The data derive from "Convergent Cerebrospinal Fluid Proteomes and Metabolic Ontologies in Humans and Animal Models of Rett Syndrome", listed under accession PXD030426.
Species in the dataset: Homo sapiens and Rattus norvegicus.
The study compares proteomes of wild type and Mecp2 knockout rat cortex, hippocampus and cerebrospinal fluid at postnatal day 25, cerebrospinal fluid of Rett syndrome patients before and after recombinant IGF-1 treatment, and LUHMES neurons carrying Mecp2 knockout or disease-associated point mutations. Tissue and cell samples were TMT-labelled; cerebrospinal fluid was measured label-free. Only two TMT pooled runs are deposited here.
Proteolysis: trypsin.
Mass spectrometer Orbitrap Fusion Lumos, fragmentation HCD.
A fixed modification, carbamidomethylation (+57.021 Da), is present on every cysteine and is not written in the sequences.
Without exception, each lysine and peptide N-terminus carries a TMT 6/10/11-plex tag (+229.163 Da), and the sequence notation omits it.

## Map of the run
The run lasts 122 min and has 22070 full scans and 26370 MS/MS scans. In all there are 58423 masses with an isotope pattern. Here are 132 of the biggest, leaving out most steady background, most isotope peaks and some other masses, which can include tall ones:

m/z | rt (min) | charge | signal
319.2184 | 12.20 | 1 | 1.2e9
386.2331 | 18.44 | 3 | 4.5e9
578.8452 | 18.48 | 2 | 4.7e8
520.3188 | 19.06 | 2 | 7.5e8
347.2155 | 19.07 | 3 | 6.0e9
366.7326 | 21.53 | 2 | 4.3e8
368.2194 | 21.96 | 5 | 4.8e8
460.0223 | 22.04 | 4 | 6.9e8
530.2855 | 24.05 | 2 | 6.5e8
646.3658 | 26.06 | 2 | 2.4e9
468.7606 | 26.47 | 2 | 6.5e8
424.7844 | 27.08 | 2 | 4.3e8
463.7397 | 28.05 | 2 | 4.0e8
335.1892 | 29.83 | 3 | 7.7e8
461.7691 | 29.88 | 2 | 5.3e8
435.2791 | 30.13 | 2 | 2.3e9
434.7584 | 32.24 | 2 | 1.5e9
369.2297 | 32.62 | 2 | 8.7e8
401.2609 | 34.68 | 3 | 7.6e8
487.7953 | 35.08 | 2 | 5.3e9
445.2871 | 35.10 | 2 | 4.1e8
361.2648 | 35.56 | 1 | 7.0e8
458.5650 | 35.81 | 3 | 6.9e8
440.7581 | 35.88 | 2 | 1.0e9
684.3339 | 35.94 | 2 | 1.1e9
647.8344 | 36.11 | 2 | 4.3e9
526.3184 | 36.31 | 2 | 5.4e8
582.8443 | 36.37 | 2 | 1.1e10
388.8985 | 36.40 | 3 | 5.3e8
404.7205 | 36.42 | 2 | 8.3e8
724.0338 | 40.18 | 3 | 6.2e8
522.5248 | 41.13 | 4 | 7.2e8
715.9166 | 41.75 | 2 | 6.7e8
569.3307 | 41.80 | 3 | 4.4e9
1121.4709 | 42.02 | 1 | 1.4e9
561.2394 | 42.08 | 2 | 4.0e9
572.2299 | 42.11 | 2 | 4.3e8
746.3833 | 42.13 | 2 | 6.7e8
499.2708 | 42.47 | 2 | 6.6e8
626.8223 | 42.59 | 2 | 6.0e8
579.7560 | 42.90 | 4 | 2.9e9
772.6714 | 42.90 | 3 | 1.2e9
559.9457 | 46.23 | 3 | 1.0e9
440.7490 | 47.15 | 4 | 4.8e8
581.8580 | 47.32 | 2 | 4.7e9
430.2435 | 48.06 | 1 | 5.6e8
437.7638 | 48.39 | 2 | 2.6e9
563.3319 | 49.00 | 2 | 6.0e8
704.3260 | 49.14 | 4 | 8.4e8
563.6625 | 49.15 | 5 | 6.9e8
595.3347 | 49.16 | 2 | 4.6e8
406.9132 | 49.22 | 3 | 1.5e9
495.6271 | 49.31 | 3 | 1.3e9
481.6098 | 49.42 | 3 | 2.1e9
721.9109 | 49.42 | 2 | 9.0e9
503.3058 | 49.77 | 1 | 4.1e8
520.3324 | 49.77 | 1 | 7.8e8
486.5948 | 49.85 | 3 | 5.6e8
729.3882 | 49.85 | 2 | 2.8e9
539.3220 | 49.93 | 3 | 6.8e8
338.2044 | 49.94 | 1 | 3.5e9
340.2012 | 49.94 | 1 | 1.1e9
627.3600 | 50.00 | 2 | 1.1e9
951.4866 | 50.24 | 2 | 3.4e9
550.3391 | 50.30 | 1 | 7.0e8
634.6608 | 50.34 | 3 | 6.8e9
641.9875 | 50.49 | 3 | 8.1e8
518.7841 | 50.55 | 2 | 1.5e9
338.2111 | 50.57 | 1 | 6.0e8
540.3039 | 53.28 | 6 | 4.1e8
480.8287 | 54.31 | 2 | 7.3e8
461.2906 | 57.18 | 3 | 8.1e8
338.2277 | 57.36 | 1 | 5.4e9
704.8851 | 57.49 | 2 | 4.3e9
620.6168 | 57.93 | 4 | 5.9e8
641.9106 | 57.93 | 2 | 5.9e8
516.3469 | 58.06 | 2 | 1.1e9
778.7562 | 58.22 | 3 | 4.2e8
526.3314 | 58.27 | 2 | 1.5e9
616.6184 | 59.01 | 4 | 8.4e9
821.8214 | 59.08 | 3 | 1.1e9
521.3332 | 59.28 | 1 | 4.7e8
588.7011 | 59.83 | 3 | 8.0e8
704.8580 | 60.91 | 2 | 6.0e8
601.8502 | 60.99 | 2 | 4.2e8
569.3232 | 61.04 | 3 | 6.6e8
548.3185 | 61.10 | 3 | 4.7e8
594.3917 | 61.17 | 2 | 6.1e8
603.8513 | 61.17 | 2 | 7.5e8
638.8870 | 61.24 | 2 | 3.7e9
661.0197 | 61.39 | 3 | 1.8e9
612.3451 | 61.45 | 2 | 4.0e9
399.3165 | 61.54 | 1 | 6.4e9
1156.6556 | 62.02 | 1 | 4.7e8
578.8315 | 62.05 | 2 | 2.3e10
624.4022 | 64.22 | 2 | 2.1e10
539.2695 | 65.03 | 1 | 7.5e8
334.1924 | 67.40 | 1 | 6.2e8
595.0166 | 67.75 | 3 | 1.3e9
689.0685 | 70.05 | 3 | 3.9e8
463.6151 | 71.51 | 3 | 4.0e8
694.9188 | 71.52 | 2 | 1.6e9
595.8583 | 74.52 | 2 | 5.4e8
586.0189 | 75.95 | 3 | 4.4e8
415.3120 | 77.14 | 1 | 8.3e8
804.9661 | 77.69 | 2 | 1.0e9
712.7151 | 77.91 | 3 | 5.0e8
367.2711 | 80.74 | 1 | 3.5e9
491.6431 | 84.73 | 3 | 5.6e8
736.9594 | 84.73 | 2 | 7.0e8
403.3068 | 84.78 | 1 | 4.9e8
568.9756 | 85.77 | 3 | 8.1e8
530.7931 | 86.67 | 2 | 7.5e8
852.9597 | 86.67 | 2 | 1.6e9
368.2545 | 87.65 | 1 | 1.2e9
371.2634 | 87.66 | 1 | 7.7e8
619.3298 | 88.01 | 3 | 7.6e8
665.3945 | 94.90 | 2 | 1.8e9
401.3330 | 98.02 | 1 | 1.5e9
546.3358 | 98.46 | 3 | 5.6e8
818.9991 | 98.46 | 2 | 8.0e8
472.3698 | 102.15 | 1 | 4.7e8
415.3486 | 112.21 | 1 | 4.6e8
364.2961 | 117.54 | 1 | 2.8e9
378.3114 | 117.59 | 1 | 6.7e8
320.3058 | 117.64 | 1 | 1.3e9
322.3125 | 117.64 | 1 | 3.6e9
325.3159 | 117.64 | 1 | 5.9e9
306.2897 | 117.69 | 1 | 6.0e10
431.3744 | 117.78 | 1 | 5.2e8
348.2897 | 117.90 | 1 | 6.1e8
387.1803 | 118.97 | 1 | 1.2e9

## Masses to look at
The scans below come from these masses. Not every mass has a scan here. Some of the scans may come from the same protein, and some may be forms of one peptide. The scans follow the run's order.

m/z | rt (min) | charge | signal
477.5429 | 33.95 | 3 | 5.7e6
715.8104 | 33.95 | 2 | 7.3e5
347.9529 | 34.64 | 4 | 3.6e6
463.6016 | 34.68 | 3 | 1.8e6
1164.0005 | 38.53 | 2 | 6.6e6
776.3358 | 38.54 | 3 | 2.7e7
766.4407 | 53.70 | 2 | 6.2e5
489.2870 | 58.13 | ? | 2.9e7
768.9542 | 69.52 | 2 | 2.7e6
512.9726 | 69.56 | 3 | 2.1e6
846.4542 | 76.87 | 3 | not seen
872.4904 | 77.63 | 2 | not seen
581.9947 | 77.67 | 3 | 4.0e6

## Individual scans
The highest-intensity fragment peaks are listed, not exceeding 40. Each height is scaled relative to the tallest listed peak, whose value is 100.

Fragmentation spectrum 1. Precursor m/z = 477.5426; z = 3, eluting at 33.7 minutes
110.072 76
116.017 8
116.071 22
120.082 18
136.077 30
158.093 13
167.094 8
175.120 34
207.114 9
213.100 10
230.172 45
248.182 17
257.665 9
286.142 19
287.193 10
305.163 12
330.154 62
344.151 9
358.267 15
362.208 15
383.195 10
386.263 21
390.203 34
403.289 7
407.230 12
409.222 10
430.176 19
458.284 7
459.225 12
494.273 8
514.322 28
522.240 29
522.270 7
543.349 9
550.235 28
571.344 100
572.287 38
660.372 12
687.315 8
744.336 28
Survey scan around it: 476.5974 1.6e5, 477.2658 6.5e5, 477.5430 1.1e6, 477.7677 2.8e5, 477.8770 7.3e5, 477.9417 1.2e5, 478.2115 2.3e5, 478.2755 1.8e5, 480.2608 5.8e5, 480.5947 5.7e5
ID: CCHGDYSFR, 99%
Labelled peaks:
110.072 76 H immonium
116.017 8 unknown
116.071 22 unknown
120.082 18 F immonium
136.077 30 Y immonium
158.093 13 y1-NH3
167.094 8 unknown
175.120 34 y1
207.114 9 unknown
213.100 10 unknown
230.172 45 whole tag
248.182 17 unknown
257.665 9 unknown
286.142 19 unknown
287.193 10 unknown
305.163 12 y2-NH3
330.154 62 unknown
344.151 9 b3++
358.267 15 unknown
362.208 15 a1
383.195 10 unknown
386.263 21 unknown
390.203 34 b1
403.289 7 unknown
407.230 12 unknown
409.222 10 y3
430.176 19 b5++
458.284 7 unknown
459.225 12 unknown
494.273 8 unknown
514.322 28 unknown
522.240 29 a2
522.270 7 unknown
543.349 9 unknown
550.235 28 b2
571.344 100 unknown
572.287 38 y4
660.372 12 unknown
687.315 8 y5
744.336 28 y6

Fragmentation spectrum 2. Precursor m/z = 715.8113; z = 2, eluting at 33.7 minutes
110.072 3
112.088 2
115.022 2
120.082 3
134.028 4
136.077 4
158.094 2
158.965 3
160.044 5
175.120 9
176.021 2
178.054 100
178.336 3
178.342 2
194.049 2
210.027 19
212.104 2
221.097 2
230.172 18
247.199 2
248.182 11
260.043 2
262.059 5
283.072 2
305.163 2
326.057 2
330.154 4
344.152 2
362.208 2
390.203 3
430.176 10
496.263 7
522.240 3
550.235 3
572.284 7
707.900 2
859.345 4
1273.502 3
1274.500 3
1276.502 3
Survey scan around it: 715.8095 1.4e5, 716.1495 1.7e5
The same neutral mass as scan 1, at another charge and at about the same time. Shared peaks include that scan's b1, b2, b5++, y1 and y4.
ID: CCHGDYSFR, 99%
Labelled peaks:
110.072 3 H immonium
112.088 2 R-NH3 immonium
115.022 2 unknown
120.082 3 F immonium
134.028 4 unknown
136.077 4 Y immonium
158.094 2 y1-NH3
158.965 3 unknown
160.044 5 unknown
175.120 9 y1
176.021 2 unknown
178.054 100 unknown
178.336 3 unknown
178.342 2 unknown
194.049 2 unknown
210.027 19 unknown
212.104 2 unknown
221.097 2 unknown
230.172 18 whole tag
247.199 2 unknown
248.182 11 unknown
260.043 2 unknown
262.059 5 unknown
283.072 2 unknown
305.163 2 y2-NH3
326.057 2 unknown
330.154 4 unknown
344.152 2 unknown
362.208 2 a1
390.203 3 b1
430.176 10 b5++
496.263 7 unknown
522.240 3 a2
550.235 3 b2
572.284 7 y4
707.900 2 unknown
859.345 4 b5
1273.502 3 unknown
1274.500 3 unknown
1276.502 3 unknown

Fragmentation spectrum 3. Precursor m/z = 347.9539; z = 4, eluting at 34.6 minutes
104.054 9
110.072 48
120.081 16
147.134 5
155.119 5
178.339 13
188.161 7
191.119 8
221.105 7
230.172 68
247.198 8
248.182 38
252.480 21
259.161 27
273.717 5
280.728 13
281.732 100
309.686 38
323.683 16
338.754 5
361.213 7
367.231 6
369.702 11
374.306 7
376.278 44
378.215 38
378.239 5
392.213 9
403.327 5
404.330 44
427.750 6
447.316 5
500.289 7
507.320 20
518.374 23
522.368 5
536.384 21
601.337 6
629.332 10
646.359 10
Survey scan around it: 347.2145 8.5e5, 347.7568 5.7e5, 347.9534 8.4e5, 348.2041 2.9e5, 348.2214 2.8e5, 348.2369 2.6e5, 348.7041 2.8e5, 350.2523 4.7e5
ID: MREHVMK, 99%
Labelled peaks:
104.054 9 M immonium
110.072 48 H immonium
120.081 16 unknown
147.134 5 unknown
155.119 5 unknown
178.339 13 unknown
188.161 7 unknown
191.119 8 unknown
221.105 7 unknown
230.172 68 whole tag
247.198 8 unknown
248.182 38 unknown
252.480 21 unknown
259.161 27 b2++
273.717 5 unknown
280.728 13 unknown
281.732 100 unknown
309.686 38 unknown
323.683 16 b3++
338.754 5 unknown
361.213 7 b1
367.231 6 unknown
369.702 11 unknown
374.306 7 unknown
376.278 44 y1
378.215 38 unknown
378.239 5 unknown
392.213 9 b4++
403.327 5 unknown
404.330 44 unknown
427.750 6 unknown
447.316 5 unknown
500.289 7 b2-NH3
507.320 20 y2
518.374 23 unknown
522.368 5 unknown
536.384 21 unknown
601.337 6 unknown
629.332 10 b3-NH3
646.359 10 b3

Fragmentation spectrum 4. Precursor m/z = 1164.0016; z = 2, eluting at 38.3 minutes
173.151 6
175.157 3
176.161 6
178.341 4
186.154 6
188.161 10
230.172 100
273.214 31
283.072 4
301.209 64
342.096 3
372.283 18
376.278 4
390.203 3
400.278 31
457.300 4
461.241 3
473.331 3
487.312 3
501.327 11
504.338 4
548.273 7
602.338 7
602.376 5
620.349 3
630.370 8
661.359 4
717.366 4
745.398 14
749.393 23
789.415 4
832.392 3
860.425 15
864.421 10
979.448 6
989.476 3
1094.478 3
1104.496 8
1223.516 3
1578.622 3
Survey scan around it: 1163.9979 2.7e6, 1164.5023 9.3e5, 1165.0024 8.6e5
ID: AVTEDDEDEDDDKEDE, 98%
Labelled peaks:
173.151 6 unknown
175.157 3 unknown
176.161 6 unknown
178.341 4 unknown
186.154 6 unknown
188.161 10 unknown
230.172 100 whole tag
273.214 31 a1
283.072 4 unknown
301.209 64 b1
342.096 3 unknown
372.283 18 a2
376.278 4 unknown
390.203 3 unknown
400.278 31 b2
457.300 4 unknown
461.241 3 unknown
473.331 3 a3
487.312 3 int(KE)
501.327 11 b3
504.338 4 unknown
548.273 7 unknown
602.338 7 int(DKE)
602.376 5 a4
620.349 3 unknown
630.370 8 b4
661.359 4 unknown
717.366 4 int(DDKE)
745.398 14 b5
749.393 23 y4
789.415 4 unknown
832.392 3 unknown
860.425 15 b6
864.421 10 y5
979.448 6 y6
989.476 3 b7
1094.478 3 y7
1104.496 8 b8
1223.516 3 y8
1578.622 3 b12

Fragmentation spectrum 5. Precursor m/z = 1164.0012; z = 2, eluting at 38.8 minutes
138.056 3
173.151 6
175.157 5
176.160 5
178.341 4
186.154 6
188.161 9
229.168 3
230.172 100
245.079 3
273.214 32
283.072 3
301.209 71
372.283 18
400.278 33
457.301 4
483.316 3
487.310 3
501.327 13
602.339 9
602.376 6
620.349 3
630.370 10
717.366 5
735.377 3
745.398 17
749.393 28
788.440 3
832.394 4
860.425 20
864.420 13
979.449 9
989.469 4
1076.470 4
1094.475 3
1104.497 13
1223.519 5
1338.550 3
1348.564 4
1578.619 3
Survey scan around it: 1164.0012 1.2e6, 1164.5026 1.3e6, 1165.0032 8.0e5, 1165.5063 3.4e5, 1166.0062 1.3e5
The same precursor as scan 4 and at about the same time. Shared peaks include that scan's b7, b8, b12, y4, y5, y6, y7 and y8.
ID: AVTEDDEDEDDDKEDE, 98%
Labelled peaks:
138.056 3 unknown
173.151 6 unknown
175.157 5 unknown
176.160 5 unknown
178.341 4 unknown
186.154 6 unknown
188.161 9 unknown
229.168 3 unknown
230.172 100 whole tag
245.079 3 y2-H2O
273.214 32 a1
283.072 3 unknown
301.209 71 b1
372.283 18 a2
400.278 33 b2
457.301 4 unknown
483.316 3 b3-H2O
487.310 3 int(KE)
501.327 13 b3
602.339 9 int(DKE)
602.376 6 a4
620.349 3 unknown
630.370 10 b4
717.366 5 int(DDKE)
735.377 3 unknown
745.398 17 b5
749.393 28 y4
788.440 3 unknown
832.394 4 unknown
860.425 20 b6
864.420 13 y5
979.449 9 y6
989.469 4 b7
1076.470 4 y7-H2O
1094.475 3 y7
1104.497 13 b8
1223.519 5 y8
1338.550 3 y9
1348.564 4 b10
1578.619 3 b12

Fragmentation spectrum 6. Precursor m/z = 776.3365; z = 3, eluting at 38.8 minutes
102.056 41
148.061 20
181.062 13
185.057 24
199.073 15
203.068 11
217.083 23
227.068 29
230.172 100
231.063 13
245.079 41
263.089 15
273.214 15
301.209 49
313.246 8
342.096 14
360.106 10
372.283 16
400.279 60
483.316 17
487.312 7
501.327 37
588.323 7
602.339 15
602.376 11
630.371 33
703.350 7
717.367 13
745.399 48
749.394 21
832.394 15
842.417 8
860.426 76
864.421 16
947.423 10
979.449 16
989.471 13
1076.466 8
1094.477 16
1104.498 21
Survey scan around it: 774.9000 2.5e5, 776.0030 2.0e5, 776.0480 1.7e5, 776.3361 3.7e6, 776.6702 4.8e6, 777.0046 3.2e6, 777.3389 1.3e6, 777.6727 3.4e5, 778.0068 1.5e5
The same neutral mass as scan 5, in a different charge state and at about the same time. The peaks in common include that scan's b5, b6, b7, b8, y4, y5, y6 and y7.
ID: AVTEDDEDEDDDKEDE, 99%
Labelled peaks:
102.056 41 E immonium
148.061 20 y1
181.062 13 unknown
185.057 24 unknown
199.073 15 unknown
203.068 11 int(DD-CO)
217.083 23 unknown
227.068 29 unknown
230.172 100 whole tag
231.063 13 int(DD)
245.079 41 y2-H2O
263.089 15 y2
273.214 15 a1
301.209 49 b1
313.246 8 unknown
342.096 14 int(EDD-H2O)
360.106 10 int(EDD)
372.283 16 a2
400.279 60 b2
483.316 17 b3-H2O
487.312 7 int(KE)
501.327 37 b3
588.323 7 int(DDK)
602.339 15 int(DKE)
602.376 11 a4
630.371 33 b4
703.350 7 int(DDDK)
717.367 13 int(DDKE)
745.399 48 b5
749.394 21 y4
832.394 15 unknown
842.417 8 b6-H2O
860.426 76 b6
864.421 16 y5
947.423 10 unknown
979.449 16 y6
989.471 13 b7
1076.466 8 y7-H2O
1094.477 16 y7
1104.498 21 b8

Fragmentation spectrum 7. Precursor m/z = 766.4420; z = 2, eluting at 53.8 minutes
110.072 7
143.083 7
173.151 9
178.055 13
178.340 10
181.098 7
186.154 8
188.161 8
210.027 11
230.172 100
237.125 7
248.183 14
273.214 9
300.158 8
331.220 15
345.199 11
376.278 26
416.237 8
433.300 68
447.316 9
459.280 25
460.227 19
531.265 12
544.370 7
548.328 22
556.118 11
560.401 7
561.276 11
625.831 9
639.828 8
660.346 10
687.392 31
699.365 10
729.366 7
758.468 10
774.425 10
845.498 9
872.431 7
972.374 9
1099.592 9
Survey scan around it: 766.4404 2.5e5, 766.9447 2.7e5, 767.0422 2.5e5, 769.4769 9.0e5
ID: TQIDSPLN[Deamidated]GK, 99%
Labelled peaks:
110.072 7 unknown
143.083 7 unknown
173.151 9 unknown
178.055 13 unknown
178.340 10 unknown
181.098 7 unknown
186.154 8 unknown
188.161 8 unknown
210.027 11 unknown
230.172 100 whole tag
237.125 7 unknown
248.183 14 unknown
273.214 9 unknown
300.158 8 unknown
331.220 15 b1
345.199 11 unknown
376.278 26 y1
416.237 8 unknown
433.300 68 y2
447.316 9 unknown
459.280 25 b2
460.227 19 unknown
531.265 12 unknown
544.370 7 a3
548.328 22 y3
556.118 11 unknown
560.401 7 unknown
561.276 11 unknown
625.831 9 unknown
639.828 8 unknown
660.346 10 unknown
687.392 31 b4
699.365 10 unknown
729.366 7 unknown
758.468 10 y5
774.425 10 b5
845.498 9 y6
872.431 7 unknown
972.374 9 unknown
1099.592 9 b8

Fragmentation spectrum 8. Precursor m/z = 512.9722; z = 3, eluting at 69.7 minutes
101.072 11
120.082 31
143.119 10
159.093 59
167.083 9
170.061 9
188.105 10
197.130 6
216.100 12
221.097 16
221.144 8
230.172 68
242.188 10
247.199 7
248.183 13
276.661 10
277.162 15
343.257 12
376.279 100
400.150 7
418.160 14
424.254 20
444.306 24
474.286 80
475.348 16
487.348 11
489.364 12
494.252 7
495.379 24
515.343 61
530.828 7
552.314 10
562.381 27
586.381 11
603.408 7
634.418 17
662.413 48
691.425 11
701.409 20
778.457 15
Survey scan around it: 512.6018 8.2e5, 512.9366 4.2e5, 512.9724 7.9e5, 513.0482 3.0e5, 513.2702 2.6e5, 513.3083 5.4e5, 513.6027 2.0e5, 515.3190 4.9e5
ID: LTAFPSESVK, 99%
Labelled peaks:
101.072 11 unknown
120.082 31 F immonium
143.119 10 unknown
159.093 59 unknown
167.083 9 unknown
170.061 9 unknown
188.105 10 unknown
197.130 6 unknown
216.100 12 unknown
221.097 16 unknown
221.144 8 unknown
230.172 68 whole tag
242.188 10 unknown
247.199 7 unknown
248.183 13 unknown
276.661 10 unknown
277.162 15 unknown
343.257 12 b1
376.279 100 y1
400.150 7 unknown
418.160 14 unknown
424.254 20 unknown
444.306 24 b2
474.286 80 unknown
475.348 16 y2
487.348 11 a3
489.364 12 unknown
494.252 7 unknown
495.379 24 unknown
515.343 61 b3
530.828 7 unknown
552.314 10 unknown
562.381 27 y3
586.381 11 unknown
603.408 7 unknown
634.418 17 a4
662.413 48 b4
691.425 11 y4
701.409 20 unknown
778.457 15 y5

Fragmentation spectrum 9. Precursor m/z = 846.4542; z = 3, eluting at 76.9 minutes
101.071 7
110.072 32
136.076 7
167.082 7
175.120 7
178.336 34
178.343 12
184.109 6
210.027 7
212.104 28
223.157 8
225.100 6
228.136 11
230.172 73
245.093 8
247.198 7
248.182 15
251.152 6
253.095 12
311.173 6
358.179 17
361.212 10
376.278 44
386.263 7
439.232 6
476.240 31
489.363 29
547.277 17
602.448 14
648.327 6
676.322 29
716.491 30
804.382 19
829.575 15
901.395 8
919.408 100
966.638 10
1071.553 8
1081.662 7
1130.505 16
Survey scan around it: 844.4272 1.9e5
ID: MDAEQDPNVQVDHLNLLK, 99%
Labelled peaks:
101.071 7 Q immonium
110.072 32 H immonium
136.076 7 unknown
167.082 7 unknown
175.120 7 unknown
178.336 34 unknown
178.343 12 unknown
184.109 6 int(PN-CO)
210.027 7 unknown
212.104 28 int(PN)
223.157 8 int(HL-CO)
225.100 6 int(DH-CO)
228.136 11 int(VQ)
230.172 73 whole tag
245.093 8 unknown
247.198 7 unknown
248.182 15 unknown
251.152 6 int(HL)
253.095 12 int(DH)
311.173 6 int(PNV)
358.179 17 unknown
361.212 10 b1
376.278 44 y1
386.263 7 unknown
439.232 6 int(PNVQ)
476.240 31 b2
489.363 29 y2
547.277 17 b3
602.448 14 y3
648.327 6 a4
676.322 29 b4
716.491 30 y4
804.382 19 b5
829.575 15 y5
901.395 8 b6-H2O
919.408 100 b6
966.638 10 y6
1071.553 8 unknown
1081.662 7 y7
1130.505 16 b8

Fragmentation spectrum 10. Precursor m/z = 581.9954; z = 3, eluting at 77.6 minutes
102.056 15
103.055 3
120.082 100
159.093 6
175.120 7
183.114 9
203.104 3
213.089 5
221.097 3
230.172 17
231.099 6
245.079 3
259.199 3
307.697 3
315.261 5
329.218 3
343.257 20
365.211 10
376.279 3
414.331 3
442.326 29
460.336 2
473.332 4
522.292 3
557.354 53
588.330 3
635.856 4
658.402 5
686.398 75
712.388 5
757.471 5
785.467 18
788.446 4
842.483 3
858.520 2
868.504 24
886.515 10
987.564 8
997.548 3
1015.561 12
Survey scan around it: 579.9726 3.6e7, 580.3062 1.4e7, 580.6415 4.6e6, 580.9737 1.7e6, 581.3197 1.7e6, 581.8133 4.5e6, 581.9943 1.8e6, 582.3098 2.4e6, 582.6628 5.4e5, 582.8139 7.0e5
ID: LRDDVQSINWLR, 99%
Labelled peaks:
102.056 15 unknown
103.055 3 unknown
120.082 100 unknown
159.093 6 W immonium
175.120 7 y1
183.114 9 unknown
203.104 3 unknown
213.089 5 unknown
221.097 3 unknown
230.172 17 whole tag
231.099 6 unknown
245.079 3 unknown
259.199 3 unknown
307.697 3 b3++
315.261 5 a1
329.218 3 unknown
343.257 20 b1
365.211 10 b4++
376.279 3 unknown
414.331 3 unknown
442.326 29 unknown
460.336 2 unknown
473.332 4 unknown
522.292 3 b7++
557.354 53 unknown
588.330 3 y4
635.856 4 b9++
658.402 5 unknown
686.398 75 unknown
712.388 5 b4-NH3
757.471 5 unknown
785.467 18 unknown
788.446 4 y6
842.483 3 unknown
858.520 2 unknown
868.504 24 unknown
886.515 10 unknown
987.564 8 unknown
997.548 3 unknown
1015.561 12 unknown

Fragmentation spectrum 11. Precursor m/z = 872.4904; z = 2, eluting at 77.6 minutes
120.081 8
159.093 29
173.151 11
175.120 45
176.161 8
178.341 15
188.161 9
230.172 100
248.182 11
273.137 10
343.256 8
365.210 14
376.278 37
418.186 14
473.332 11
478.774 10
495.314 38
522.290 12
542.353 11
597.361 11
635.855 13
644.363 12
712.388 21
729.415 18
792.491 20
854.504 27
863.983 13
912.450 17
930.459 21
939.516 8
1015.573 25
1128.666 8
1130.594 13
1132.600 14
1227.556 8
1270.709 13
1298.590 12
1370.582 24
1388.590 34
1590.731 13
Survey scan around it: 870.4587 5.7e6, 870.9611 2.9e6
Same neutral mass as scan 10, at another charge and at about the same time. Shared peaks include scan 10's b1, b7++, b9++ and y1.
ID: LRDDVQSINWLR, 99%
Labelled peaks:
120.081 8 unknown
159.093 29 W immonium
173.151 11 unknown
175.120 45 y1
176.161 8 unknown
178.341 15 unknown
188.161 9 unknown
230.172 100 whole tag
248.182 11 unknown
273.137 10 unknown
343.256 8 b1
365.210 14 unknown
376.278 37 unknown
418.186 14 unknown
473.332 11 unknown
478.774 10 b6++
495.314 38 unknown
522.290 12 b7++
542.353 11 unknown
597.361 11 b3-NH3
635.855 13 b9++
644.363 12 unknown
712.388 21 b4-NH3
729.415 18 b4
792.491 20 unknown
854.504 27 unknown
863.983 13 precursor-NH3++
912.450 17 unknown
930.459 21 unknown
939.516 8 b6-NH3
1015.573 25 y8
1128.666 8 unknown
1130.594 13 y9
1132.600 14 unknown
1227.556 8 unknown
1270.709 13 b9
1298.590 12 unknown
1370.582 24 unknown
1388.590 34 unknown
1590.731 13 unknown

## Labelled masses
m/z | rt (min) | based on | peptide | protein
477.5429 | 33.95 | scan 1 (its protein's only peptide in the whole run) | CCHGDYSFR | C1QTNF3 (rests on one peptide)
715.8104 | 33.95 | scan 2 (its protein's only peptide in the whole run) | CCHGDYSFR | C1QTNF3 (rests on one peptide)
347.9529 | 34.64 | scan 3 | MREHVMK | NUCB1
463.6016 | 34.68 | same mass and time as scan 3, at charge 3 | MREHVMK | NUCB1
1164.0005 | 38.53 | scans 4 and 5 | AVTEDDEDEDDDKEDE | SPOCK1
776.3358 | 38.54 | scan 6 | AVTEDDEDEDDDKEDE | SPOCK1
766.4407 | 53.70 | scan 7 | TQIDSPLN[Deamidated]GK | VCAM1
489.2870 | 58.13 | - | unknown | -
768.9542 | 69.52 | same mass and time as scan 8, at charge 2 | LTAFPSESVK | VCAM1
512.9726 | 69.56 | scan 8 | LTAFPSESVK | VCAM1
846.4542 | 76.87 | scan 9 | MDAEQDPNVQVDHLNLLK | NUCB1
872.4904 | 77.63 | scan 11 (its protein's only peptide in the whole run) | LRDDVQSINWLR | FGFR1 (rests on one peptide)
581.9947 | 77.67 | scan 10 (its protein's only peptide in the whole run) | LRDDVQSINWLR | FGFR1 (rests on one peptide)

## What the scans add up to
- Scans 3 and 9: 2 peptides of Nucleobindin-1 (NUCB1, Q02818, Homo sapiens). These scans cover residues 119-136 and 296-302 of its 461 residues.
- Scans 7 and 8: 2 peptides of Vascular cell adhesion protein 1 (VCAM1, P19320, Homo sapiens). These scans cover residues 61-70 and 605-614 of its 739 residues.